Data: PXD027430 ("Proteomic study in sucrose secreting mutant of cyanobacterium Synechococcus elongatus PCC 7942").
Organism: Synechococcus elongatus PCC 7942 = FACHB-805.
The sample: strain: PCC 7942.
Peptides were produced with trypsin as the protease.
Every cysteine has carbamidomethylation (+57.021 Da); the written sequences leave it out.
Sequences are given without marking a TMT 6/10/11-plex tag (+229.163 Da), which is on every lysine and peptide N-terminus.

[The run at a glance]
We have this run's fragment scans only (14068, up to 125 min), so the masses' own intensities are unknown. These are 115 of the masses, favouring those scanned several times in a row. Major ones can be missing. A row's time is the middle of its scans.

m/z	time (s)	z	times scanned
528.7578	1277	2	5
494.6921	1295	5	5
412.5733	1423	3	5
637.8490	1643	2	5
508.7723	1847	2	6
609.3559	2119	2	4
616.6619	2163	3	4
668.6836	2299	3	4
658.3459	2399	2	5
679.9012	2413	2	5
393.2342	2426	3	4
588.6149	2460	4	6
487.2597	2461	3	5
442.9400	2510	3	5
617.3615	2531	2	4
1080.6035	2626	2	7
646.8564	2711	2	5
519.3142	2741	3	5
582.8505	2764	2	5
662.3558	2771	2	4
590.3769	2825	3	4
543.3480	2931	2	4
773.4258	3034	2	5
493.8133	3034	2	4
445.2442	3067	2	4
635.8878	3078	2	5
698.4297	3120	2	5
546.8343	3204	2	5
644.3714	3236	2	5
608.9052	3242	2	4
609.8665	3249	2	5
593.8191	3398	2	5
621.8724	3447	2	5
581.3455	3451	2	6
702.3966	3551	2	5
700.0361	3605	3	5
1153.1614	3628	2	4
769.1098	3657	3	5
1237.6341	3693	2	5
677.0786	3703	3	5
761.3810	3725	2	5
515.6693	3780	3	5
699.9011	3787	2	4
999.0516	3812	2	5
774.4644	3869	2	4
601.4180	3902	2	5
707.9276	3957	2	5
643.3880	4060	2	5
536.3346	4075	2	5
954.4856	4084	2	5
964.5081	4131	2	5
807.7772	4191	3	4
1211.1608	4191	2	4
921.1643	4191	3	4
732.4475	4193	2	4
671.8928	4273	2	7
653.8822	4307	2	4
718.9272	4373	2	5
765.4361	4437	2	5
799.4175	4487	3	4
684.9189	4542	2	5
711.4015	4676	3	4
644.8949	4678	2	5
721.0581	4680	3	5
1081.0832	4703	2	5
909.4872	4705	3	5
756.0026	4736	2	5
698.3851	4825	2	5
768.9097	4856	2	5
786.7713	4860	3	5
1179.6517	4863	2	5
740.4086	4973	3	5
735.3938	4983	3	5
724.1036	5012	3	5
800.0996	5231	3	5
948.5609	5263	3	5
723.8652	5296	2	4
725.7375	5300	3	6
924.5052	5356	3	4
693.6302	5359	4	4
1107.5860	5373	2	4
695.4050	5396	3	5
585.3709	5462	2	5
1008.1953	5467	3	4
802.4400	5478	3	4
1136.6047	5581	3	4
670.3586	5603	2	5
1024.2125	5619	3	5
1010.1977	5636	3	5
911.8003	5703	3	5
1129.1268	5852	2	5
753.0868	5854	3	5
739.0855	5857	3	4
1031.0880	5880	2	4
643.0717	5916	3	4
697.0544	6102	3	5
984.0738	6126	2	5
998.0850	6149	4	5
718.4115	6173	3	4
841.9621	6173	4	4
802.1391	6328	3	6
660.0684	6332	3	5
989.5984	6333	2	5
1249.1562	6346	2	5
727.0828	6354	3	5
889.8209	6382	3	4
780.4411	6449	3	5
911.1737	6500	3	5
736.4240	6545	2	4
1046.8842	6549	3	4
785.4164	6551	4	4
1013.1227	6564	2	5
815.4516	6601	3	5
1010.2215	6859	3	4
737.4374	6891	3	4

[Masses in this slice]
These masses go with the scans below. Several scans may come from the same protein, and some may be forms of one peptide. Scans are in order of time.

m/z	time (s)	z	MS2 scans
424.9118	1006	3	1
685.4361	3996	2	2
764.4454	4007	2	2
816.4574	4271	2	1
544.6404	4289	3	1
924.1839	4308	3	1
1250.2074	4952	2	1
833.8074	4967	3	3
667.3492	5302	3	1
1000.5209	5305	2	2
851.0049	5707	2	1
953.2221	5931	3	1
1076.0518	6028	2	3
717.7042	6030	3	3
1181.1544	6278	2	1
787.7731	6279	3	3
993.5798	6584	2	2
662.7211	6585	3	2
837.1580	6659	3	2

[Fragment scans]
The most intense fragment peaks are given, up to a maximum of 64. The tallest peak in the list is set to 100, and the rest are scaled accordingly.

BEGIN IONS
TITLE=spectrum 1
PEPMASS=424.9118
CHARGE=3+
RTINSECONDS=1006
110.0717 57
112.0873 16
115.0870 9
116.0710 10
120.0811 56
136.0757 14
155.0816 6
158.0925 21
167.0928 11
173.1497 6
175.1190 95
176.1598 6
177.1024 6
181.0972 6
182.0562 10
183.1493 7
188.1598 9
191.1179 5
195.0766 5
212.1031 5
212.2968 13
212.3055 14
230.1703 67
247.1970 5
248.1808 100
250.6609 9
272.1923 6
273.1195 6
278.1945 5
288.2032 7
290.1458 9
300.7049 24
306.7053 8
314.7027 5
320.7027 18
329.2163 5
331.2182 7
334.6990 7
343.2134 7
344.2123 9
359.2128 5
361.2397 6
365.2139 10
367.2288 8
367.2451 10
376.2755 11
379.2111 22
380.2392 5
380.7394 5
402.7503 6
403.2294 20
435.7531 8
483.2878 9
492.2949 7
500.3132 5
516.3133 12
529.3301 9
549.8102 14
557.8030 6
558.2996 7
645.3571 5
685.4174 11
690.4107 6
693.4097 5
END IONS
Fragment assignments: {"y(1) +R": 175.1190, "y(2) +D": 290.1458, "y(3) +L": 403.2294, "y(4) +L": 516.3133, "y(5) +E": 645.3571, "b(1) +N": 344.2123, "b(2) +R": 500.3132, "b(2)(2+)": 250.6609, "b(4)(2+) +QE": 379.2111, "b(5)(2+) +L": 435.7531, "b(6)(2+) +L": 492.2949, "b(7)(2+) +D": 549.8102, "y(1)-17": 158.0925, "y(2)-17": 273.1195, "b(2)-17": 483.2878, "imm. R-17": 112.0873, "cleaved tag": 230.1703}
Candidate: NRQELLDR - 99%
Source protein: Nitrate import ATP-binding protein NrtC (nrtC, P38045)

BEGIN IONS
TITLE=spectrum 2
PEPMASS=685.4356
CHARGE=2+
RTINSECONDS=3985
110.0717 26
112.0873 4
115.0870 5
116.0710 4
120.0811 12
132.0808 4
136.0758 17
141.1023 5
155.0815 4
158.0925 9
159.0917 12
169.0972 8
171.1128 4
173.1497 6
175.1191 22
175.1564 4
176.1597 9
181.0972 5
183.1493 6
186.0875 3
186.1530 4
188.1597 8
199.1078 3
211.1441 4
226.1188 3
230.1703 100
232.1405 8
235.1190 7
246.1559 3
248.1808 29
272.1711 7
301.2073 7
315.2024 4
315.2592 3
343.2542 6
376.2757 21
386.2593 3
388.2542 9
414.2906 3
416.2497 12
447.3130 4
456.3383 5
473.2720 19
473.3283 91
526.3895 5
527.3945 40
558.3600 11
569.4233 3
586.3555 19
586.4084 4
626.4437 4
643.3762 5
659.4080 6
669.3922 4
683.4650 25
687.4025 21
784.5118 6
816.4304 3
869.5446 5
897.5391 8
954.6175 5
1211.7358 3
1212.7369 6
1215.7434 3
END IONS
Fragment assignments: {"y(1) +K": 376.2757, "y(2) +P": 473.3283, "y(3) +L": 586.4084, "y(4) +P": 683.4650, "y(5) +T": 784.5118, "y(7) +GL": 954.6175, "b(1) +W": 416.2497, "b(2) +G": 473.2720, "b(3) +L": 586.3555, "b(4) +T": 687.4025, "b(6) +PL": 897.5391, "b(4)-18": 669.3922, "a(1)": 388.2542, "a(3)": 558.3600, "a(4)": 659.4080, "a(6)": 869.5446, "imm. W": 159.0917, "cleaved tag": 230.1703}
Candidate: WGLTPLPK - 99%
Source protein: Nitrate import ATP-binding protein NrtC (nrtC, P38045)

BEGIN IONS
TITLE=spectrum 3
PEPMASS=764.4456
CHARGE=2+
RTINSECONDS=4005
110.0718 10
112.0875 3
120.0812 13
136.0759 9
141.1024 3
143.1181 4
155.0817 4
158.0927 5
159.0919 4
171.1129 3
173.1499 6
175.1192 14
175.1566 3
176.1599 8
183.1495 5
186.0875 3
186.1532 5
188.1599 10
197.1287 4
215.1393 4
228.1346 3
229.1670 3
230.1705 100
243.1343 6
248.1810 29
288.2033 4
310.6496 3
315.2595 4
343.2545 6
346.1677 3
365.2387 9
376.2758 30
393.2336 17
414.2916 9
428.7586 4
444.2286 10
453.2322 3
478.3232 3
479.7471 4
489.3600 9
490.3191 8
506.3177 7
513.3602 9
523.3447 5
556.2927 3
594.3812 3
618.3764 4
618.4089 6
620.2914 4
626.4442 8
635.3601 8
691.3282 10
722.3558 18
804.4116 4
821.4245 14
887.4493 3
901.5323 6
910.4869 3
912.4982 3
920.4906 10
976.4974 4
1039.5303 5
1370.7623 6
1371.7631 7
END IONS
Fragment assignments: {"y(1) +K": 376.2758, "y(2) +I": 489.3600, "y(3) +E": 618.4089, "b(1) +Y": 393.2336, "b(2) +L": 506.3177, "b(3) +E": 635.3601, "b(5) +QF": 910.4869, "b(6) +E": 1039.5303, "a(1)": 365.2387, "a(2)": 478.3232, "imm. F": 120.0812, "imm. Y": 136.0759, "cleaved tag": 230.1705}
Candidate: YLEQFEIK - 99%
Source protein: Nitrate import ATP-binding protein NrtC (nrtC, P38045)

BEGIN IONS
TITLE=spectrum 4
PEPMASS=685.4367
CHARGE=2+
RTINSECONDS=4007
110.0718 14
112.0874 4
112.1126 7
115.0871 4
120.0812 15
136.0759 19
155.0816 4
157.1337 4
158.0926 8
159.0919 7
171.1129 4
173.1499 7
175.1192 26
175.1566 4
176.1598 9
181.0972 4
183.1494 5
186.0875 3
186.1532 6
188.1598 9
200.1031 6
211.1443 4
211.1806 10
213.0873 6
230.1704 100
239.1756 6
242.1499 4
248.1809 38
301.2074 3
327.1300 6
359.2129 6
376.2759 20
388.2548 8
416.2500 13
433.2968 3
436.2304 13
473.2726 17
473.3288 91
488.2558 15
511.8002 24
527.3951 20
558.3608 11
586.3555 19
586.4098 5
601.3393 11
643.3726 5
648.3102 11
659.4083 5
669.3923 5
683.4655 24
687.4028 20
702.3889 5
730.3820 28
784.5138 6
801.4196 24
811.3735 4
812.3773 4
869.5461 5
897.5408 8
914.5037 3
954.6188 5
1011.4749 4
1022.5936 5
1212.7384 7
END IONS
Same precursor as scan 2 and at about the same time. Recurring here: that scan's b(4), b(6), y(1), y(2), y(3), y(4), y(5) and y(7).
Fragment assignments: {"y(1) +K": 376.2759, "y(2) +P": 473.3288, "y(3) +L": 586.4098, "y(4) +P": 683.4655, "y(5) +T": 784.5138, "y(7) +GL": 954.6188, "b(1) +W": 416.2500, "b(2) +G": 473.2726, "b(3) +L": 586.3555, "b(4) +T": 687.4028, "b(6) +PL": 897.5408, "b(4)-18": 669.3923, "a(1)": 388.2548, "a(3)": 558.3608, "a(4)": 659.4083, "a(6)": 869.5461, "imm. W": 159.0919, "cleaved tag": 230.1704}
Candidate: WGLTPLPK - 99%
Source protein: Nitrate import ATP-binding protein NrtC (nrtC, P38045)
Another precursor seems to contribute: EELEALQAQYPDNFR/3 at m/z 684.68, with y(1) 175.1192, y(3) 436.2304, b(2) 488.2558, b(3) 601.3393, y(5) 648.3102, b(4) 730.3820, b(5) 801.4196, y(6) 811.3735, b(6) 914.5037

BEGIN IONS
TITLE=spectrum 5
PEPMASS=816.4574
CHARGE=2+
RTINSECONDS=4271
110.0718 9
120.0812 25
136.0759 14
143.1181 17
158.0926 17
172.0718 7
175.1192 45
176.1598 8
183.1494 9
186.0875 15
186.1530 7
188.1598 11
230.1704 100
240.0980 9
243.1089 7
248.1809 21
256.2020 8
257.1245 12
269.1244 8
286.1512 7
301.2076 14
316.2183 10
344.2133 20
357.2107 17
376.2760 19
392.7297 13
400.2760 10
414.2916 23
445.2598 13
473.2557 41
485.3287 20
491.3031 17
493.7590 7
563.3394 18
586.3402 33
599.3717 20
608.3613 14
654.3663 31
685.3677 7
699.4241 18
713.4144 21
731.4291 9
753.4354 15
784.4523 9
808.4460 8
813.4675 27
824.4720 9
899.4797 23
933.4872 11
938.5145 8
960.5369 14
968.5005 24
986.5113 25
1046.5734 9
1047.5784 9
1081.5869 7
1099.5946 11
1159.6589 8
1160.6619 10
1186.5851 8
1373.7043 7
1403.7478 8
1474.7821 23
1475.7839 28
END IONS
Fragment assignments: {"y(1) +R": 175.1192, "y(7)": 933.4872, "y(8) +I": 1046.5734, "y(9) +L": 1159.6589, "b(1) +N": 344.2133, "b(2) +E": 473.2557, "b(3) +L": 586.3402, "b(4) +I": 699.4241, "b(5) +N": 813.4675, "b(6) +F": 960.5369, "y(1)-17": 158.0926, "y(2)-17": 286.1512, "a(1)": 316.2183, "a(2)": 445.2598, "imm. F": 120.0812, "cleaved tag": 230.1704, "y(8) M+1": 1047.5784, "y(9) M+1": 1160.6619}
Candidate: NELINFLQQQR - 99%
Source protein: Nitrate import ATP-binding protein NrtC (nrtC, P38045)

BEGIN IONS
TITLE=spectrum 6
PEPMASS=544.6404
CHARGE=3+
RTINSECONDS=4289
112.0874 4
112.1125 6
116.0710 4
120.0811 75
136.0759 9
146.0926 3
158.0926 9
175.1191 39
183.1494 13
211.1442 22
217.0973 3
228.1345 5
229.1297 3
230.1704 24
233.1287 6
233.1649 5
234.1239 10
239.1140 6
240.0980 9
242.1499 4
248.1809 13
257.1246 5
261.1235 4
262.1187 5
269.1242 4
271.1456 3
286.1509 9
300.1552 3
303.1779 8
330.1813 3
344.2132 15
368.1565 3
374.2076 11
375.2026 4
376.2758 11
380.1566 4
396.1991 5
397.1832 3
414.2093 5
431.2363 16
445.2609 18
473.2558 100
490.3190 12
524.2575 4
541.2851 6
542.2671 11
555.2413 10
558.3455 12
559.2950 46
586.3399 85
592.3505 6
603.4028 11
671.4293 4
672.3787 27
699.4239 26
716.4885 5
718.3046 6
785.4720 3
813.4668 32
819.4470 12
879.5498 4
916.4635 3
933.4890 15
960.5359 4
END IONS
The same neutral mass as scan 5, at another charge and at about the same time. Recurring here: scan 5's b(1), b(2), b(3), b(4), b(5), b(6), y(1) and y(7).
Fragment assignments: {"y(1) +R": 175.1191, "y(2) +Q": 303.1779, "y(3) +Q": 431.2363, "y(4) +Q": 559.2950, "y(5) +L": 672.3787, "y(6) +F": 819.4470, "y(7) +N": 933.4890, "b(1) +N": 344.2132, "b(2) +E": 473.2558, "b(3) +L": 586.3399, "b(4) +I": 699.4239, "b(5) +N": 813.4668, "b(6) +F": 960.5359, "y(1)-17": 158.0926, "y(2)-17": 286.1509, "y(3)-17": 414.2093, "y(4)-18": 541.2851, "y(4)-17": 542.2671, "y(7)-17": 916.4635, "a(2)": 445.2609, "a(3)": 558.3455, "a(4)": 671.4293, "a(5)": 785.4720, "internal-IN": 228.1345, "internal-QQ-28": 229.1297, "internal-NF-28": 234.1239, "internal-LQ": 242.1499, "internal-QQ": 257.1246, "internal-NF": 262.1187, "internal-INF": 375.2026, "imm. R-17": 112.0874, "imm. F": 120.0811, "cleaved tag": 230.1704}
Candidate: NELINFLQQQR - 99%
Source protein: Nitrate import ATP-binding protein NrtC (nrtC, P38045)

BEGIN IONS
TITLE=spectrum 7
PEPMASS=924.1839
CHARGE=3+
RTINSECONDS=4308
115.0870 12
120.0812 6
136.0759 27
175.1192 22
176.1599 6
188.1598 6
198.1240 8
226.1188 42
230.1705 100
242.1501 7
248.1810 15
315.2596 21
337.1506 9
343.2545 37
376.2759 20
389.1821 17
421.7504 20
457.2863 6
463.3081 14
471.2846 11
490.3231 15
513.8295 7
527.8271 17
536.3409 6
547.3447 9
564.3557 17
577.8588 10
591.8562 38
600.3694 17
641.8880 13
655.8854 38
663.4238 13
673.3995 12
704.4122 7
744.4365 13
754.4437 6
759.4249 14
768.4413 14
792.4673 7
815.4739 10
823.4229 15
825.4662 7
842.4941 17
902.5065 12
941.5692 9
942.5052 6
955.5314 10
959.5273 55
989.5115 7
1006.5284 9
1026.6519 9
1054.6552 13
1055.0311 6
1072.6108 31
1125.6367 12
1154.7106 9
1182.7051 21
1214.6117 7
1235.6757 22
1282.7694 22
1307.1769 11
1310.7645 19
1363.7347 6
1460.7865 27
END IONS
Fragment assignments: {"y(1) +R": 175.1192, "y(6)": 673.3995, "y(7) +A": 744.4365, "y(8) +A": 815.4739, "y(9) +S": 902.5065, "y(10) +G": 959.5273, "y(11) +L": 1072.6108, "y(12) +Y": 1235.6757, "y(13) +Q": 1363.7347, "y(14) +P": 1460.7865, "b(5)": 842.4941, "b(5)(2+)": 421.7504, "b(6) +V": 941.5692, "b(6)(2+)": 471.2846, "b(7) +L": 1054.6552, "b(7)(2+)": 527.8271, "b(8) +Q": 1182.7051, "b(8)(2+)": 591.8562, "b(9) +Q": 1310.7645, "b(9)(2+)": 655.8854, "b(10)(2+) +P": 704.4122, "b(11)(2+) +Q": 768.4413, "y(10)-17": 942.5052, "b(2)-18(2+)": 242.1501, "b(5)-17": 825.4662, "a(7)": 1026.6519, "a(8)": 1154.7106, "a(9)": 1282.7694, "internal-QP-28": 198.1240, "internal-QP": 226.1188, "internal-PQY": 389.1821, "imm. Y": 136.0759, "cleaved tag": 230.1705}
Candidate: DRIVEVLQQPQYLGSAAGTVLQR - 99%
Source protein: Nitrate import ATP-binding protein NrtC (nrtC, P38045)
Another precursor seems to contribute: LFGPDETASNRLDAVYEVTSK/3 at m/z 924.16, with y(1) 376.2759, y(2) 463.3081, b(2) 490.3231, b(3) 547.3447, y(3) 564.3557, y(4) 663.4238, b(5) 759.4249, y(5) 792.4673, y(6) 955.5314, b(7) 989.5115, y(8) 1125.6367

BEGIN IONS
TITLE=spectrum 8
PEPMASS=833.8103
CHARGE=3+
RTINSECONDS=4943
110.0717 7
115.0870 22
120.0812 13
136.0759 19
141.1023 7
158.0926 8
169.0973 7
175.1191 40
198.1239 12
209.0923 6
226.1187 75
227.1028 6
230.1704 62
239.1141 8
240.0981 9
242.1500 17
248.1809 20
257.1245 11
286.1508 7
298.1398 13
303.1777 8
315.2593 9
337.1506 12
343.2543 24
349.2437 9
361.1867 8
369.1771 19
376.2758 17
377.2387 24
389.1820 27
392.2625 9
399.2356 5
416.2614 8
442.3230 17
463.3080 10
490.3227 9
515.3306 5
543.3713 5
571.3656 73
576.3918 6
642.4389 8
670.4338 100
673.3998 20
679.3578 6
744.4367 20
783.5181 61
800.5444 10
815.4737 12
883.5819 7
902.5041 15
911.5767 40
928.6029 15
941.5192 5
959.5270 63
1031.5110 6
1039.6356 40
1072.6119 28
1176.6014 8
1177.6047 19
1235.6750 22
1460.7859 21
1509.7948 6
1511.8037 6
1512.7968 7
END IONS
Relative to scan 7, the neutral mass is about 271.12 Da lighter. Recurring here: scan 7's y(6), y(7), y(8), y(9), y(10), y(11), y(12) and y(14). Moved by the same mass: that scan's b(5) to 571.3656 (b(3) here), b(6) to 670.4338 (b(4) here), b(7) to 783.5181 (b(5) here), b(8) to 911.5767 (b(6) here), b(9) to 1039.6356 (b(7) here).
Fragment assignments: {"y(1) +R": 175.1191, "y(2) +Q": 303.1777, "y(3) +L": 416.2614, "y(4) +V": 515.3306, "y(6) +GT": 673.3998, "y(7) +A": 744.4367, "y(8) +A": 815.4737, "y(9) +S": 902.5041, "y(10) +G": 959.5270, "y(11) +L": 1072.6119, "y(12) +Y": 1235.6750, "y(14) +PQ": 1460.7859, "b(1) +I": 343.2543, "b(2) +V": 442.3230, "b(3) +E": 571.3656, "b(4) +V": 670.4338, "b(5) +L": 783.5181, "b(6) +Q": 911.5767, "b(7) +Q": 1039.6356, "y(1)-17": 158.0926, "y(2)-17": 286.1508, "y(3)-17": 399.2356, "y(10)-18": 941.5192, "a(1)": 315.2593, "a(3)": 543.3713, "a(4)": 642.4389, "a(6)": 883.5819, "internal-QP-28": 198.1239, "internal-QP": 226.1187, "internal-LQ": 242.1500, "internal-QQ": 257.1245, "internal-PQY": 389.1820, "imm. Y": 136.0759, "cleaved tag": 230.1704}
Candidate: IVEVLQQPQYLGSAAGTVLQR - 99%
Source protein: Nitrate import ATP-binding protein NrtC (nrtC, P38045)

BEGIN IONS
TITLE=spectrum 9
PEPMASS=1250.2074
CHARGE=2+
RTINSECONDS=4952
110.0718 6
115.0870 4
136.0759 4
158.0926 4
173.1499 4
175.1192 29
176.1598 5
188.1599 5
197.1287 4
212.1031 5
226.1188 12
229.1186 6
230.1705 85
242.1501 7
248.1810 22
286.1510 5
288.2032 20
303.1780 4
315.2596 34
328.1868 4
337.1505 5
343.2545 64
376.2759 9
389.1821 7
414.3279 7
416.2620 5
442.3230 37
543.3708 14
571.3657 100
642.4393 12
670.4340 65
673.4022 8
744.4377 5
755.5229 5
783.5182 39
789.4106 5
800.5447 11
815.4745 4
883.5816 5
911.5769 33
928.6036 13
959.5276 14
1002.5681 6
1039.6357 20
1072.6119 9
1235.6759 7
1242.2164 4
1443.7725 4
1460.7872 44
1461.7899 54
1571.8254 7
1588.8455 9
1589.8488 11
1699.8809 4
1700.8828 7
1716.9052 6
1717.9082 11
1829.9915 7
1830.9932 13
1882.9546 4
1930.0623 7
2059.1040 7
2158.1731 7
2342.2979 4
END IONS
The same neutral mass as scan 8, in a different charge state and at about the same time. The peaks in common include that scan's y(3), y(6), y(7), y(8), y(10), y(11), y(12) and y(14).
Fragment assignments: {"y(1) +R": 175.1192, "y(2) +Q": 303.1780, "y(3) +L": 416.2620, "y(6) +GTV": 673.4022, "y(7) +A": 744.4377, "y(8) +A": 815.4745, "y(10) +GS": 959.5276, "y(11) +L": 1072.6119, "y(12) +Y": 1235.6759, "y(14) +PQ": 1460.7872, "y(15) +Q": 1588.8455, "y(16) +Q": 1716.9052, "y(17) +L": 1829.9915, "b(1) +I": 343.2545, "b(2) +V": 442.3230, "b(3) +E": 571.3657, "b(4) +V": 670.4340, "b(5) +L": 783.5182, "b(6) +Q": 911.5769, "b(7) +Q": 1039.6357, "y(1)-17": 158.0926, "y(2)-17": 286.1510, "y(14)-17": 1443.7725, "y(15)-17": 1571.8254, "y(16)-17": 1699.8809, "a(1)": 315.2596, "a(2)": 414.3279, "a(3)": 543.3708, "a(4)": 642.4393, "a(5)": 755.5229, "a(6)": 883.5816, "internal-QP": 226.1188, "internal-VE": 229.1186, "internal-LQ": 242.1501, "internal-VEV": 328.1868, "internal-PQY": 389.1821, "imm. Y": 136.0759, "cleaved tag": 230.1705, "y(14) M+1": 1461.7899, "y(15) M+1": 1589.8488, "y(16)-17 M+1": 1700.8828, "y(16) M+1": 1717.9082, "y(17) M+1": 1830.9932}
Candidate: IVEVLQQPQYLGSAAGTVLQR - 99%
Source protein: Nitrate import ATP-binding protein NrtC (nrtC, P38045)

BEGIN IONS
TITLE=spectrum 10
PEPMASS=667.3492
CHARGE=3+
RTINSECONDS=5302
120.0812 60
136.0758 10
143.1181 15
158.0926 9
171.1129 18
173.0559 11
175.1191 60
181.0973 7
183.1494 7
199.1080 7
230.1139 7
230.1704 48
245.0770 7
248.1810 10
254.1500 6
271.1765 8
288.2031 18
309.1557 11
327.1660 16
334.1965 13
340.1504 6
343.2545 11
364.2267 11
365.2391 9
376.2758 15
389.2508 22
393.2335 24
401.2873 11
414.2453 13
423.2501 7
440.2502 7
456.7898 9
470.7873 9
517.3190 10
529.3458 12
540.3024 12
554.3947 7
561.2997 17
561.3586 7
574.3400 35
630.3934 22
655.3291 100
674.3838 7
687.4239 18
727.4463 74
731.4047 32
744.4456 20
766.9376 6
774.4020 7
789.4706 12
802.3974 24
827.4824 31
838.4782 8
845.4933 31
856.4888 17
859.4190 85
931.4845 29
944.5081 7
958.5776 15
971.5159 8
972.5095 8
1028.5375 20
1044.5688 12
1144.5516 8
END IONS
Fragment assignments: {"y(1) +R": 175.1191, "y(2) +L": 288.2031, "y(3) +I": 401.2873, "y(4) +Q": 529.3458, "y(5) +T": 630.3934, "y(6) +P": 727.4463, "y(6)(2+)": 364.2267, "y(7) +E": 856.4888, "y(8) +D": 971.5159, "y(9) +G": 1028.5375, "b(1) +Y": 393.2335, "b(2) +F": 540.3024, "b(3) +D": 655.3291, "b(4) +F": 802.3974, "b(5) +G": 859.4190, "b(6) +L": 972.5095, "b(8) +GD": 1144.5516, "y(1)-17": 158.0926, "y(2)-17": 271.1765, "y(7)-18": 838.4782, "a(1)": 365.2391, "a(4)": 774.4020, "a(6)": 944.5081, "internal-GL-28": 143.1181, "internal-GL": 171.1129, "internal-GD": 173.0559, "internal-PT-18": 181.0973, "internal-PT": 199.1080, "internal-TQ": 230.1139, "internal-DE": 245.0770, "internal-PTQ-18": 309.1557, "internal-PTQ": 327.1660, "internal-PTQI": 440.2502, "imm. F": 120.0812, "imm. Y": 136.0758, "cleaved tag": 230.1704}
Candidate: YFDFGLGDEPTQILR - 99%
Source protein: Nitrate import ATP-binding protein NrtC (nrtC, P38045)

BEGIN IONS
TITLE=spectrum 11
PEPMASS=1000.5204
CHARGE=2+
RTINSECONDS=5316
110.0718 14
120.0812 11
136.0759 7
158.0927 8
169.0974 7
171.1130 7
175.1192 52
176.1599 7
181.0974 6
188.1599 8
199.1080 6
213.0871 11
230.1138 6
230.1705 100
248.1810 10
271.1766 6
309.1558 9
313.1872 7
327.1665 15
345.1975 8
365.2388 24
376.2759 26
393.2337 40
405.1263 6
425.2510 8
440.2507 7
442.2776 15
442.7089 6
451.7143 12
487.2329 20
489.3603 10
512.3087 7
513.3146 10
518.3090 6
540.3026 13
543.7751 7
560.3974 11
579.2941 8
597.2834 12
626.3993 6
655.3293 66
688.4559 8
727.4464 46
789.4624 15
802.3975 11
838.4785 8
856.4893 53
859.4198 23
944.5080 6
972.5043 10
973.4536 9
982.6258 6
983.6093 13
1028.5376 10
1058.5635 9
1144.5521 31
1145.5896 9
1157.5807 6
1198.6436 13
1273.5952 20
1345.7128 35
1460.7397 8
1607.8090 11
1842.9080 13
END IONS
The same neutral mass as scan 10, in a different charge state and at about the same time. Shared peaks include scan 10's b(4), b(5), b(6), b(8), y(1), y(6), y(7) and y(9).
Fragment assignments: {"y(1) +R": 175.1192, "y(6)": 727.4464, "y(7) +E": 856.4893, "y(9) +GD": 1028.5376, "y(11) +GL": 1198.6436, "y(12) +F": 1345.7128, "y(13) +D": 1460.7397, "y(14) +F": 1607.8090, "b(1) +Y": 393.2337, "b(2) +F": 540.3026, "b(3) +D": 655.3293, "b(4) +F": 802.3975, "b(5) +G": 859.4198, "b(6) +L": 972.5043, "b(8) +GD": 1144.5521, "b(9) +E": 1273.5952, "y(1)-17": 158.0927, "y(2)-17": 271.1766, "y(7)-18": 838.4785, "a(1)": 365.2388, "a(2)": 512.3087, "a(6)": 944.5080, "internal-GL": 171.1130, "internal-PT-18": 181.0974, "internal-PT": 199.1080, "internal-TQ": 230.1138, "internal-PTQ-18": 309.1558, "internal-PTQ": 327.1665, "internal-PTQI": 440.2507, "imm. F": 120.0812, "imm. Y": 136.0759, "cleaved tag": 230.1705}
Candidate: YFDFGLGDEPTQILR - 99%
Source protein: Nitrate import ATP-binding protein NrtC (nrtC, P38045)

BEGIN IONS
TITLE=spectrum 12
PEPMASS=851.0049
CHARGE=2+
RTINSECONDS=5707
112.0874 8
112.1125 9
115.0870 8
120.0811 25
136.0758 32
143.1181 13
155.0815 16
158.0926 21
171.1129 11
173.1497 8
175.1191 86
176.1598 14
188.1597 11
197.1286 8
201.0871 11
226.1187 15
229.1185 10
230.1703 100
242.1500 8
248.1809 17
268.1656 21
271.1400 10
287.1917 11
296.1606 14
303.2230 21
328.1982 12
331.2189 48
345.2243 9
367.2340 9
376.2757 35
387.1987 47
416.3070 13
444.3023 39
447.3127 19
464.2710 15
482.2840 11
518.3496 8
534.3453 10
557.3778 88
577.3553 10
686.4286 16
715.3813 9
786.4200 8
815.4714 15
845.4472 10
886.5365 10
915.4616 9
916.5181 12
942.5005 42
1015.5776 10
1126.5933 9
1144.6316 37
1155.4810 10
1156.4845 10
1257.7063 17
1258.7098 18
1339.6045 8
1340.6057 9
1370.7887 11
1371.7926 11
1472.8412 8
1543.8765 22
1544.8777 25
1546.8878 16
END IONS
Fragment assignments: {"y(1) +R": 175.1191, "y(3) +GL": 345.2243, "y(8)": 886.5365, "y(9) +E": 1015.5776, "y(12) +IIE": 1370.7887, "b(1) +T": 331.2189, "b(2) +I": 444.3023, "b(4) +IE": 686.4286, "b(5) +E": 815.4714, "b(6) +T": 916.5181, "b(8) +ID": 1144.6316, "b(9) +L": 1257.7063, "y(1)-17": 158.0926, "y(3)-17": 328.1982, "a(1)": 303.2230, "a(2)": 416.3070, "imm. R-17": 112.0874, "cleaved tag": 230.1703, "b(9) M+1": 1258.7098, "y(12) M+1": 1371.7926}
Candidate: TIIEETIDLVGLR - 99%
Source protein: Nitrate import ATP-binding protein NrtC (nrtC, P38045)

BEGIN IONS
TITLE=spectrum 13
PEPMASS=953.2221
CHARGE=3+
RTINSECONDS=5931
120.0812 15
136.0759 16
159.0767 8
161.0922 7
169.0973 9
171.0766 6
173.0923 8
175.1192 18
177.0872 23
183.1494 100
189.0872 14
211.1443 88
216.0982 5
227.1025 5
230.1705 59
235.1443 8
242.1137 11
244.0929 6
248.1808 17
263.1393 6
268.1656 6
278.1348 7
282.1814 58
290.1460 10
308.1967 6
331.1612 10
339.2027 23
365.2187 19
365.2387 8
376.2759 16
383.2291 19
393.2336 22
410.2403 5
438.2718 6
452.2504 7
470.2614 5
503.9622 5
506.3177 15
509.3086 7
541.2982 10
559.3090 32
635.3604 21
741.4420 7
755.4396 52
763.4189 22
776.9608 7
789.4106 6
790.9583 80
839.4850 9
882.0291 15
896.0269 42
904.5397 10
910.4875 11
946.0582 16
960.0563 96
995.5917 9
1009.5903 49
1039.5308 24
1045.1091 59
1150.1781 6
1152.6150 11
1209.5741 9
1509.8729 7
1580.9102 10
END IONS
Against scan 3, the neutral mass is about 1329.77 Da heavier. Recurring here: scan 3's b(1), b(2), b(3), b(5) and b(6).
Fragment assignments: {"y(2) +SA": 177.0872, "y(3) +T": 278.1348, "y(6) +PLA": 559.3090, "b(1) +Y": 393.2336, "b(2) +L": 506.3177, "b(3) +E": 635.3604, "b(4) +Q": 763.4189, "b(5) +F": 910.4875, "b(6) +E": 1039.5308, "b(7) +I": 1152.6150, "b(8) +K": 1509.8729, "b(8)(2+)": 755.4396, "b(9) +A": 1580.9102, "b(9)(2+)": 790.9583, "b(10)(2+) +P": 839.4850, "b(11)(2+) +I": 896.0269, "b(12)(2+) +Q": 960.0563, "b(13)(2+) +V": 1009.5903, "b(14)(2+) +A": 1045.1091, "b(16)(2+) +PI": 1150.1781, "y(2)-18": 159.0767, "y(4)-18": 331.1612, "y(6)-18": 541.2982, "a(1)": 365.2387, "internal-TS-28": 161.0922, "internal-AP": 169.0973, "internal-TS-18": 171.0766, "internal-AT": 173.0923, "internal-PI-28": 183.1494, "internal-TS": 189.0872, "internal-PI": 211.1443, "internal-VAP": 268.1656, "internal-API": 282.1814, "internal-PIP": 308.1967, "internal-PIQ": 339.2027, "internal-PLAT": 383.2291, "internal-APIQ": 410.2403, "internal-PIQV": 438.2718, "internal-PLATS": 470.2614, "internal-PIQVA": 509.3086, "imm. F": 120.0812, "imm. Y": 136.0759, "cleaved tag": 230.1705}
Candidate: YLEQFEIKAPIQVAPIPLATSA - 99%
Source protein: Nitrate import ATP-binding protein NrtC (nrtC, P38045)

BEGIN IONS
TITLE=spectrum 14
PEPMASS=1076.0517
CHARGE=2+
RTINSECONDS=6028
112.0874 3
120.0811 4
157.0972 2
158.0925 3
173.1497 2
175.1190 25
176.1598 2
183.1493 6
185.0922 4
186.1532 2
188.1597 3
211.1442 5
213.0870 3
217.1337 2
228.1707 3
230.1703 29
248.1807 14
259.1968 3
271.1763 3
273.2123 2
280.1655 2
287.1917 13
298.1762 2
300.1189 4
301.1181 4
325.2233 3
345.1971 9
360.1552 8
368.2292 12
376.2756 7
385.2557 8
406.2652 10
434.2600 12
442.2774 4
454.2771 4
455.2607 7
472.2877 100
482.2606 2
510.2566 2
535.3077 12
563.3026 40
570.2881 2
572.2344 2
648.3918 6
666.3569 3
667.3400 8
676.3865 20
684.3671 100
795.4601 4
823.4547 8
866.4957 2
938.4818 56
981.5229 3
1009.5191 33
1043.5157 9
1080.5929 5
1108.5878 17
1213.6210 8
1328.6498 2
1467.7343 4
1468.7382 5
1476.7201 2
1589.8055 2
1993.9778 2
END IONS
Fragment assignments: {"y(1) +R": 175.1190, "y(3) +PL": 385.2557, "y(4) +S": 472.2877, "y(6) +PD": 684.3671, "y(9) +PFD": 1043.5157, "y(11) +AV": 1213.6210, "y(12) +D": 1328.6498, "b(1) +G": 287.1917, "b(2) +F": 434.2600, "b(3) +E": 563.3026, "b(4) +L": 676.3865, "b(5) +F": 823.4547, "b(6) +D": 938.4818, "b(7) +A": 1009.5191, "b(8) +V": 1108.5878, "b(11) +PFD": 1467.7343, "y(1)-17": 158.0925, "y(2)-17": 271.1763, "y(3)-17": 368.2292, "y(4)-18": 454.2771, "y(4)-17": 455.2607, "y(5)-17": 570.2881, "y(6)-18": 666.3569, "y(6)-17": 667.3400, "a(1)": 259.1968, "a(2)": 406.2652, "a(3)": 535.3077, "a(4)": 648.3918, "a(5)": 795.4601, "a(7)": 981.5229, "a(8)": 1080.5929, "internal-SP-28": 157.0972, "internal-PL-28": 183.1493, "internal-SP": 185.0922, "internal-PL": 211.1442, "internal-DP": 213.0870, "internal-SPL-18": 280.1655, "internal-SPL": 298.1762, "internal-PDS": 300.1189, "internal-PFD": 360.1552, "internal-PDSPL": 510.2566, "internal-PFDPD": 572.2344, "imm. R-17": 112.0874, "imm. F": 120.0811, "cleaved tag": 230.1703, "b(11) M+1": 1468.7382}
Candidate: GFELFDAVPFDPDSPLR - 99%
Source protein: Nitrate import ATP-binding protein NrtC (nrtC, P38045)

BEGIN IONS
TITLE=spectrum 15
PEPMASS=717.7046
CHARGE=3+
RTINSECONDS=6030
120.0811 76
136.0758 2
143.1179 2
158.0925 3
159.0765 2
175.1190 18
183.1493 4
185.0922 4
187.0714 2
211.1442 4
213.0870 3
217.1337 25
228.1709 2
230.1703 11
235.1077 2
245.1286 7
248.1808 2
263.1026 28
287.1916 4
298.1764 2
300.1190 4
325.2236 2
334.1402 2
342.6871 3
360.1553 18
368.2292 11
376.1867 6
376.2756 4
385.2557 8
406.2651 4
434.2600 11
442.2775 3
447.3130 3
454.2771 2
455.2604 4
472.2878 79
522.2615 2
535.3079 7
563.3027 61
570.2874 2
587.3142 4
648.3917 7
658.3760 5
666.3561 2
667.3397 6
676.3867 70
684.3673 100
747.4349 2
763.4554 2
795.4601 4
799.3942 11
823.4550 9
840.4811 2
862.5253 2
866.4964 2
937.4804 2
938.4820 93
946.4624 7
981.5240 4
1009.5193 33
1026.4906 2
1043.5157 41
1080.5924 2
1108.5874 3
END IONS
Same neutral mass as scan 14, at another charge and at about the same time. Shared peaks include that scan's b(6), b(7), b(8), y(1), y(3), y(4), y(6) and y(9).
Fragment assignments: {"y(1) +R": 175.1190, "y(3) +PL": 385.2557, "y(4) +S": 472.2878, "y(5) +D": 587.3142, "y(6) +P": 684.3673, "y(6)(2+)": 342.6871, "y(7) +D": 799.3942, "y(8) +F": 946.4624, "y(9) +P": 1043.5157, "y(9)(2+)": 522.2615, "b(1) +G": 287.1916, "b(2) +F": 434.2600, "b(3) +E": 563.3027, "b(4) +L": 676.3867, "b(5) +F": 823.4550, "b(6) +D": 938.4820, "b(7) +A": 1009.5193, "b(8) +V": 1108.5874, "y(1)-17": 158.0925, "y(3)-17": 368.2292, "y(4)-18": 454.2771, "y(4)-17": 455.2604, "y(5)-17": 570.2874, "y(6)-18": 666.3561, "y(6)-17": 667.3397, "y(9)-17": 1026.4906, "b(4)-18": 658.3760, "a(2)": 406.2651, "a(3)": 535.3079, "a(4)": 648.3917, "a(5)": 795.4601, "a(7)": 981.5240, "a(8)": 1080.5924, "internal-DA-28": 159.0765, "internal-PL-28": 183.1493, "internal-SP": 185.0922, "internal-DA": 187.0714, "internal-PL": 211.1442, "internal-DP": 213.0870, "internal-PF-28": 217.1337, "internal-FD-28": 235.1077, "internal-PF": 245.1286, "internal-FD": 263.1026, "internal-SPL": 298.1764, "internal-PDS": 300.1190, "internal-FDA": 334.1402, "internal-PFD": 360.1553, "internal-LFD": 376.1867, "imm. F": 120.0811, "cleaved tag": 230.1703}
Candidate: GFELFDAVPFDPDSPLR - 99%
Source protein: Nitrate import ATP-binding protein NrtC (nrtC, P38045)

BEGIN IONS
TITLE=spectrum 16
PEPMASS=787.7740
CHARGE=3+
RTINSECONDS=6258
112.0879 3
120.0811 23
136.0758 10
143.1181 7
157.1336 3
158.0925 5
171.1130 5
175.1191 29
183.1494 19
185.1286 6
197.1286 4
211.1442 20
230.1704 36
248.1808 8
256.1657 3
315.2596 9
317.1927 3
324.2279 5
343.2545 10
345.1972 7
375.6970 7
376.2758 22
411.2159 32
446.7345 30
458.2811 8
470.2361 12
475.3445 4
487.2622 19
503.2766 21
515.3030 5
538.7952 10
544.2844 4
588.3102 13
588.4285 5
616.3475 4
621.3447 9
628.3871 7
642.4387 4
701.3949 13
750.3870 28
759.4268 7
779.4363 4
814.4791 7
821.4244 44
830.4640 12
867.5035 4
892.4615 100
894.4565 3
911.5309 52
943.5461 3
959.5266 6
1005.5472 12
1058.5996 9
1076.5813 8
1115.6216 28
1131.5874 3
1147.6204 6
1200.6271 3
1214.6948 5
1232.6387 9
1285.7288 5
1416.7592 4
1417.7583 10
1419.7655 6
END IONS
Fragment assignments: {"y(1) +R": 175.1191, "y(4) +PSQ": 487.2622, "y(5) +T": 588.3102, "y(6) +I": 701.3949, "y(7) +L": 814.4791, "y(8) +P": 911.5309, "y(9) +F": 1058.5996, "y(10) +G": 1115.6216, "y(11) +V": 1214.6948, "y(12) +A": 1285.7288, "b(1) +D": 345.1972, "b(2) +I": 458.2811, "b(3) +Y": 621.3447, "b(4) +E": 750.3870, "b(5) +A": 821.4244, "b(6) +A": 892.4615, "b(7) +I": 1005.5472, "b(8) +A": 1076.5813, "b(9) +A": 1147.6204, "y(1)-17": 158.0925, "y(4)-17": 470.2361, "internal-AV-28": 143.1181, "internal-AI-28": 157.1336, "internal-AV": 171.1130, "internal-PL-28": 183.1494, "internal-AI": 185.1286, "internal-PL": 211.1442, "internal-AAI": 256.1657, "internal-PLI": 324.2279, "imm. R-17": 112.0879, "imm. F": 120.0811, "imm. Y": 136.0758, "cleaved tag": 230.1704}
Candidate: DIYEAAIAAVGFPLITPSQR - 99%
Source protein: Nitrate import ATP-binding protein NrtC (nrtC, P38045)

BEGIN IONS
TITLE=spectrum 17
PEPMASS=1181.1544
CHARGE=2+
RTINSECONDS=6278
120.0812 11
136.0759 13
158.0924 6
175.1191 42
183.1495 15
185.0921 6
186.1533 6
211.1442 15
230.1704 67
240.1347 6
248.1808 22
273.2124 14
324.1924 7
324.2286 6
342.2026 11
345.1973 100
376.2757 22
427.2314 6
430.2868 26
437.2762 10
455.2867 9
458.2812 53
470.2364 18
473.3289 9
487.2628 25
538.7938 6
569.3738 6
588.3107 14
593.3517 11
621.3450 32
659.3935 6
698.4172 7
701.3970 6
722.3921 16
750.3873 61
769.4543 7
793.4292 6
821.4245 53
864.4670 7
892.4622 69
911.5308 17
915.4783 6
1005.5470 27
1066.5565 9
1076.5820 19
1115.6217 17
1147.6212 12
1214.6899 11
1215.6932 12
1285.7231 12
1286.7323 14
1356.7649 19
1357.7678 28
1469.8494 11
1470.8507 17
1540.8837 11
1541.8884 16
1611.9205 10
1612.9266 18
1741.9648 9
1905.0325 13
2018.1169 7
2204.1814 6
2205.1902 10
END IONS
The same neutral mass as scan 16, at another charge and at about the same time. The peaks in common include that scan's y(1), y(4), y(5), y(6), y(8), y(10), y(11) and y(12).
Fragment assignments: {"y(1) +R": 175.1191, "y(4) +PSQ": 487.2628, "y(5) +T": 588.3107, "y(6) +I": 701.3970, "y(8) +PL": 911.5308, "y(10) +GF": 1115.6217, "y(11) +V": 1214.6899, "y(12) +A": 1285.7231, "y(13) +A": 1356.7649, "y(14) +I": 1469.8494, "y(15) +A": 1540.8837, "y(16) +A": 1611.9205, "b(1) +D": 345.1973, "b(2) +I": 458.2812, "b(3) +Y": 621.3450, "b(4) +E": 750.3873, "b(5) +A": 821.4245, "b(6) +A": 892.4622, "b(7) +I": 1005.5470, "b(8) +A": 1076.5820, "b(9) +A": 1147.6212, "y(1)-17": 158.0924, "y(4)-17": 470.2364, "a(2)": 430.2868, "a(3)": 593.3517, "a(4)": 722.3921, "a(5)": 793.4292, "a(6)": 864.4670, "internal-PL-28": 183.1495, "internal-PS": 185.0921, "internal-PL": 211.1442, "internal-PLI": 324.2286, "imm. F": 120.0812, "imm. Y": 136.0759, "cleaved tag": 230.1704, "y(11) M+1": 1215.6932, "y(12) M+1": 1286.7323, "y(13) M+1": 1357.7678, "y(14) M+1": 1470.8507, "y(15) M+1": 1541.8884, "y(16) M+1": 1612.9266}
Candidate: DIYEAAIAAVGFPLITPSQR - 99%
Source protein: Nitrate import ATP-binding protein NrtC (nrtC, P38045)

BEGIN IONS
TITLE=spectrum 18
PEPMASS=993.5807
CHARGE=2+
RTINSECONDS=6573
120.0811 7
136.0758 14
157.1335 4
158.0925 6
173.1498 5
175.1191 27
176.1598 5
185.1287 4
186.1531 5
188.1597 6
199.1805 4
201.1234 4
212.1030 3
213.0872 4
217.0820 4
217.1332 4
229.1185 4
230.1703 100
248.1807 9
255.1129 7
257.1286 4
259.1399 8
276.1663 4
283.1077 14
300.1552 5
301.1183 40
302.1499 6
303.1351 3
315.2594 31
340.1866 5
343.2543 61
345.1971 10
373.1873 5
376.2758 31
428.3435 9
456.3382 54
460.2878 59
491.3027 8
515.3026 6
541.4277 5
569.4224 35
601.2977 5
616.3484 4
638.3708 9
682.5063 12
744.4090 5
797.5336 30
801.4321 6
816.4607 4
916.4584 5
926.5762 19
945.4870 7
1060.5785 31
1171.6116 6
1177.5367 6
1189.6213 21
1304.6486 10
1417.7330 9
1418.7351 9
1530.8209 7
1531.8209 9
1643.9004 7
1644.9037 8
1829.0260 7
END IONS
Fragment assignments: {"y(1) +R": 175.1191, "y(2) +T": 276.1663, "y(4) +AL": 460.2878, "y(8)": 816.4607, "y(10) +PF": 1060.5785, "y(11) +E": 1189.6213, "y(12) +D": 1304.6486, "y(13) +L": 1417.7330, "y(14) +L": 1530.8209, "y(15) +L": 1643.9004, "b(1) +L": 343.2543, "b(2) +L": 456.3382, "b(3) +L": 569.4224, "b(4) +L": 682.5063, "b(5) +D": 797.5336, "b(6) +E": 926.5762, "y(1)-17": 158.0925, "y(2)-17": 259.1399, "y(11)-18": 1171.6116, "a(1)": 315.2594, "a(2)": 428.3435, "a(3)": 541.4277, "internal-AL-28": 157.1335, "internal-AL": 185.1287, "internal-LD-28": 201.1234, "internal-LD": 229.1185, "internal-ALD": 300.1552, "internal-PFG": 302.1499, "internal-PFGA": 373.1873, "internal-PFGALD": 601.2977, "imm. F": 120.0811, "cleaved tag": 230.1703, "y(13) M+1": 1418.7351, "y(14) M+1": 1531.8209, "y(15) M+1": 1644.9037}
Candidate: LLLLDEPFGALDALTR - 99%
Source protein: Nitrate import ATP-binding protein NrtC (nrtC, P38045) (or a close relative)

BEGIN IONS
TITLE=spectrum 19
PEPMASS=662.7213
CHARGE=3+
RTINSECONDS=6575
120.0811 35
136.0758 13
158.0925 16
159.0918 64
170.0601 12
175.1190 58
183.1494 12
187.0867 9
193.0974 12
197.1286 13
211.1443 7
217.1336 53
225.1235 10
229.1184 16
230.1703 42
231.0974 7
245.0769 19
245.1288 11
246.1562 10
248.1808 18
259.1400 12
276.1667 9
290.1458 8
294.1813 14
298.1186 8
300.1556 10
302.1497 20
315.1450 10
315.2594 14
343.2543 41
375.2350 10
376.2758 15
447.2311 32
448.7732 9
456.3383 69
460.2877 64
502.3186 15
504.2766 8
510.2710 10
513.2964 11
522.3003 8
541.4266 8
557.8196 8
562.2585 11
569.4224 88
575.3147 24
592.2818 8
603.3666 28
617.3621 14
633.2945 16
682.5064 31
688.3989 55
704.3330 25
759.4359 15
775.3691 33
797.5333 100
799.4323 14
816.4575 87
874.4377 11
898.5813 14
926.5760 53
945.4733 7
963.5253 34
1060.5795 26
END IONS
Same neutral mass as scan 18, in a different charge state and at about the same time. Shared peaks include scan 18's b(4), b(5), b(6), y(1), y(2), y(4), y(8) and y(10).
Fragment assignments: {"y(1) +R": 175.1190, "y(2) +T": 276.1667, "y(4) +AL": 460.2877, "y(5) +D": 575.3147, "y(6) +L": 688.3989, "y(7) +A": 759.4359, "y(8) +G": 816.4575, "y(9) +F": 963.5253, "y(10) +P": 1060.5795, "b(1) +L": 343.2543, "b(2) +L": 456.3383, "b(3) +L": 569.4224, "b(4) +L": 682.5064, "b(5) +D": 797.5333, "b(6) +E": 926.5760, "y(1)-17": 158.0925, "y(2)-17": 259.1400, "y(8)-17": 799.4323, "a(1)": 315.2594, "a(3)": 541.4266, "a(6)": 898.5813, "internal-PF-28": 217.1336, "internal-LD": 229.1184, "internal-DE": 245.0769, "internal-PF": 245.1288, "internal-ALD": 300.1556, "internal-PFG": 302.1497, "imm. F": 120.0811, "cleaved tag": 230.1703}
Candidate: LLLLDEPFGALDALTR - 99%
Source protein: Nitrate import ATP-binding protein NrtC (nrtC, P38045) (or a close relative)

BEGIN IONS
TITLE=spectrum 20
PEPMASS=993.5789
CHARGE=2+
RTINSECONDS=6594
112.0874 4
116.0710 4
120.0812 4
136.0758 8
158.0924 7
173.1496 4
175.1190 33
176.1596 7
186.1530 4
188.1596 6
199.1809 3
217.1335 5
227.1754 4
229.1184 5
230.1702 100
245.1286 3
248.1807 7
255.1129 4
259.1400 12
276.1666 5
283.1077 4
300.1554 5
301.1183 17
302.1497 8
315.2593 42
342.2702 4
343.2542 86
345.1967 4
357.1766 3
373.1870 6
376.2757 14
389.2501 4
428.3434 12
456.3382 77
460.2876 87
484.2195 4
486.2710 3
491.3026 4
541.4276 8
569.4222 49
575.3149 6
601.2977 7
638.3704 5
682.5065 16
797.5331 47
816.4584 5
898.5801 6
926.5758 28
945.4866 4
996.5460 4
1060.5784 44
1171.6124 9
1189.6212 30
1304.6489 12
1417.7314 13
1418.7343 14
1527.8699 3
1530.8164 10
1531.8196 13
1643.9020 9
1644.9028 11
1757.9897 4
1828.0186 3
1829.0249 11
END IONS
The same neutral mass as scan 19, in a different charge state and at about the same time. The peaks in common include that scan's b(5), b(6), y(1), y(2), y(4), y(5), y(8) and y(10).
Fragment assignments: {"y(1) +R": 175.1190, "y(2) +T": 276.1666, "y(3) +L": 389.2501, "y(4) +A": 460.2876, "y(5) +D": 575.3149, "y(8) +GAL": 816.4584, "y(10) +PF": 1060.5784, "y(11) +E": 1189.6212, "y(12) +D": 1304.6489, "y(13) +L": 1417.7314, "y(14) +L": 1530.8164, "y(15) +L": 1643.9020, "b(1) +L": 343.2542, "b(2) +L": 456.3382, "b(3) +L": 569.4222, "b(4) +L": 682.5065, "b(5) +D": 797.5331, "b(6) +E": 926.5758, "y(1)-17": 158.0924, "y(2)-17": 259.1400, "y(11)-18": 1171.6124, "a(1)": 315.2593, "a(2)": 428.3434, "a(3)": 541.4276, "a(6)": 898.5801, "internal-LL-28": 199.1809, "internal-PF-28": 217.1335, "internal-LL": 227.1754, "internal-LD": 229.1184, "internal-PF": 245.1286, "internal-ALD": 300.1554, "internal-PFG": 302.1497, "internal-GALD": 357.1766, "internal-PFGA": 373.1870, "internal-PFGAL": 486.2710, "internal-PFGALD": 601.2977, "imm. R-17": 112.0874, "imm. F": 120.0812, "cleaved tag": 230.1702, "y(13) M+1": 1418.7343, "y(14) M+1": 1531.8196, "y(15) M+1": 1644.9028}
Candidate: LLLLDEPFGALDALTR - 99%
Source protein: Nitrate import ATP-binding protein NrtC (nrtC, P38045) (or a close relative)

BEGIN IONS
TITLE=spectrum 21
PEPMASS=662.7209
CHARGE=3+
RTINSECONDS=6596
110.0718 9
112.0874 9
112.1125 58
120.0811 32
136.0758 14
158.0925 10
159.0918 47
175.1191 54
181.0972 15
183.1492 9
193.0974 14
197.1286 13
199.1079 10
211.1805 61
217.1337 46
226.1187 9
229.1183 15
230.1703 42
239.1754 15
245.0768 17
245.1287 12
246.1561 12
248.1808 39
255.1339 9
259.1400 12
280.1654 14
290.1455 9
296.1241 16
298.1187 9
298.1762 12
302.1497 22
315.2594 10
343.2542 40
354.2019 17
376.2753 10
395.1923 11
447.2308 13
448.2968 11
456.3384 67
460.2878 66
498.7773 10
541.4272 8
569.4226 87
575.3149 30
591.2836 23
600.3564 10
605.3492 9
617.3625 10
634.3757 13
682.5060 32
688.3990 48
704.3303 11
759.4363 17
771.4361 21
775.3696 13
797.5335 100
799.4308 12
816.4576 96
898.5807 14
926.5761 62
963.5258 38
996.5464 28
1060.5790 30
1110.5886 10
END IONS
The same precursor as scan 19 and at about the same time. Shared peaks include that scan's y(1), y(4), y(5), y(6), y(7), y(8), y(9) and y(10).
Fragment assignments: {"y(1) +R": 175.1191, "y(4) +ALT": 460.2878, "y(5) +D": 575.3149, "y(6) +L": 688.3990, "y(7) +A": 759.4363, "y(8) +G": 816.4576, "y(9) +F": 963.5258, "y(10) +P": 1060.5790, "b(1) +L": 343.2542, "b(2) +L": 456.3384, "b(3) +L": 569.4226, "b(4) +L": 682.5060, "b(5) +D": 797.5335, "b(6) +E": 926.5761, "y(1)-17": 158.0925, "y(2)-17": 259.1400, "y(8)-17": 799.4308, "a(1)": 315.2594, "a(3)": 541.4272, "a(6)": 898.5807, "internal-PF-28": 217.1337, "internal-LD": 229.1183, "internal-DE": 245.0768, "internal-PF": 245.1287, "internal-PFG": 302.1497, "imm. R-17": 112.0874, "imm. F": 120.0811, "cleaved tag": 230.1703}
Candidate: LLLLDEPFGALDALTR - 99%
Source protein: Nitrate import ATP-binding protein NrtC (nrtC, P38045) (or a close relative)

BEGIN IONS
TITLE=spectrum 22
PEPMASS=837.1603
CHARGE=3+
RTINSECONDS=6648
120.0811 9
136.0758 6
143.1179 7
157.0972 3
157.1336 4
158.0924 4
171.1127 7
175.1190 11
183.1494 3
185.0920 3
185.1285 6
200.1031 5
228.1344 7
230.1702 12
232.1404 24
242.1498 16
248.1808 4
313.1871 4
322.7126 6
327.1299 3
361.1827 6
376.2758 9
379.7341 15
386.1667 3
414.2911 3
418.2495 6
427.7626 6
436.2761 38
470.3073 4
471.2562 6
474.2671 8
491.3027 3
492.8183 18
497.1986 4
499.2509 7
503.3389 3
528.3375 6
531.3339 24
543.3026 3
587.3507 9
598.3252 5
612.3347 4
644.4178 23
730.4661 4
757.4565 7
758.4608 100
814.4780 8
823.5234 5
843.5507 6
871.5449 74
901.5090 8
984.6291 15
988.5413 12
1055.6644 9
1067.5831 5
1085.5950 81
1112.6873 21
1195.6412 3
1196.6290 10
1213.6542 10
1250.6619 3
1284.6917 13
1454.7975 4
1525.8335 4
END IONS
Fragment assignments: {"y(1) +R": 175.1190, "y(2) +G": 232.1404, "y(3) +E": 361.1827, "y(4) +L": 474.2671, "y(5) +I": 587.3507, "y(7) +GI": 757.4565, "y(8) +G": 814.4780, "y(9) +S": 901.5090, "y(10) +S": 988.5413, "y(11) +P": 1085.5950, "y(11)(2+)": 543.3026, "y(12) +Q": 1213.6542, "y(13) +A": 1284.6917, "y(15) +GL": 1454.7975, "y(16) +A": 1525.8335, "b(2) +ST": 418.2495, "b(3) +L": 531.3339, "b(4) +L": 644.4178, "b(5) +N": 758.4608, "b(6) +L": 871.5449, "b(7) +I": 984.6291, "b(8) +A": 1055.6644, "b(9) +G": 1112.6873, "y(1)-17": 158.0924, "y(11)-18": 1067.5831, "y(12)-18": 1195.6412, "y(12)-17": 1196.6290, "y(12)-18(2+)": 598.3252, "a(3)": 503.3389, "a(5)": 730.4661, "a(6)": 843.5507, "internal-GL-28": 143.1179, "internal-PS-28": 157.0972, "internal-IA-28": 157.1336, "internal-GL": 171.1127, "internal-PS": 185.0920, "internal-IA": 185.1285, "internal-AQ": 200.1031, "internal-LN": 228.1344, "internal-IAG": 242.1498, "internal-LAQ": 313.1871, "internal-PSSGG": 386.1667, "internal-PSSGGI": 499.2509, "cleaved tag": 230.1702}
Candidate: STLLNLIAGLAQPSSGGIILEGR - 99%
Source protein: Nitrate import ATP-binding protein NrtC (nrtC, P38045)

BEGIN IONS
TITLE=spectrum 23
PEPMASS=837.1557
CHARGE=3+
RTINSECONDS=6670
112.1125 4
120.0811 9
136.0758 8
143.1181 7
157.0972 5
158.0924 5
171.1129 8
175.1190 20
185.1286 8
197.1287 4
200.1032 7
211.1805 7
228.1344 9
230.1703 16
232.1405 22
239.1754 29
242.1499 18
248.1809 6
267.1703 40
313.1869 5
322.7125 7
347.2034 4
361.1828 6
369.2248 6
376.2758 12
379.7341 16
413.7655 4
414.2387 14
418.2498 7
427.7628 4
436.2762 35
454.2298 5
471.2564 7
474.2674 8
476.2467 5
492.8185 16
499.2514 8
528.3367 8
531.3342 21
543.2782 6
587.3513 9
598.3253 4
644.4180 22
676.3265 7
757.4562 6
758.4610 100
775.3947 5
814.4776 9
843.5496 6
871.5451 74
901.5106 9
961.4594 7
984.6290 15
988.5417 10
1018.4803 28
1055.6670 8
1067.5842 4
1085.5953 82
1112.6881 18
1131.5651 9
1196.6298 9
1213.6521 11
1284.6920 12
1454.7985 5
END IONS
The same precursor as scan 22 and at about the same time. Recurring here: that scan's y(7), y(8), y(9), y(10), y(11), y(12), y(13) and y(15).
Fragment assignments: {"y(1) +R": 175.1190, "y(2) +G": 232.1405, "y(3) +E": 361.1828, "y(4) +L": 474.2674, "y(5) +I": 587.3513, "y(7) +GI": 757.4562, "y(8) +G": 814.4776, "y(9) +S": 901.5106, "y(10) +S": 988.5417, "y(11) +P": 1085.5953, "y(12) +Q": 1213.6521, "y(13) +A": 1284.6920, "y(15) +GL": 1454.7985, "b(2) +ST": 418.2498, "b(3) +L": 531.3342, "b(4) +L": 644.4180, "b(5) +N": 758.4610, "b(6) +L": 871.5451, "b(7) +I": 984.6290, "b(8) +A": 1055.6670, "b(9) +G": 1112.6881, "y(1)-17": 158.0924, "y(11)-18": 1067.5842, "y(12)-17": 1196.6298, "y(12)-18(2+)": 598.3253, "a(6)": 843.5496, "internal-GL-28": 143.1181, "internal-GL": 171.1129, "internal-IA": 185.1286, "internal-AQ": 200.1032, "internal-LN": 228.1344, "internal-IAG": 242.1499, "internal-LAQ": 313.1869, "internal-PSSGGI": 499.2514, "cleaved tag": 230.1703}
Candidate: STLLNLIAGLAQPSSGGIILEGR - 99%
Source protein: Nitrate import ATP-binding protein NrtC (nrtC, P38045)

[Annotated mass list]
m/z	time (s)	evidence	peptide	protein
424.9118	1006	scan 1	NRQELLDR	nrtC
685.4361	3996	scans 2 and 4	WGLTPLPK	nrtC
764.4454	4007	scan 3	YLEQFEIK	nrtC
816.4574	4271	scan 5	NELINFLQQQR	nrtC
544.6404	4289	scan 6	NELINFLQQQR	nrtC
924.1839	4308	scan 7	DRIVEVLQQPQYLGSAAGTVLQR	nrtC
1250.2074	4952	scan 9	IVEVLQQPQYLGSAAGTVLQR	nrtC
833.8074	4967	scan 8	IVEVLQQPQYLGSAAGTVLQR	nrtC
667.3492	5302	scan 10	YFDFGLGDEPTQILR	nrtC
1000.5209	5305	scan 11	YFDFGLGDEPTQILR	nrtC
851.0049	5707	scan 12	TIIEETIDLVGLR	nrtC
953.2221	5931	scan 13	YLEQFEIKAPIQVAPIPLATSA	nrtC
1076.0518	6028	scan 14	GFELFDAVPFDPDSPLR	nrtC
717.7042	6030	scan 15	GFELFDAVPFDPDSPLR	nrtC
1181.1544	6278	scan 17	DIYEAAIAAVGFPLITPSQR	nrtC
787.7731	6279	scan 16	DIYEAAIAAVGFPLITPSQR	nrtC
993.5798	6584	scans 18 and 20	LLLLDEPFGALDALTR	nrtC (or a close relative)
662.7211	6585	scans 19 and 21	LLLLDEPFGALDALTR	nrtC (or a close relative)
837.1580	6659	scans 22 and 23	STLLNLIAGLAQPSSGGIILEGR	nrtC

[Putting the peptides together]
- Scans 1, 2, 3, 4, 5, 6, 7, 8, 9, 10, 11, 12, 13, 14, 15, 16, 17, 18, 19, 20, 21, 22 and 23: 13 peptides of Nitrate import ATP-binding protein NrtC (nrtC, P38045). These scans cover residues 49-71, 117-129, 159-174, 248-258, 517-554, 581-596 and 601-659 of its 659 residues. 1 of the peptides could also come from a close relative.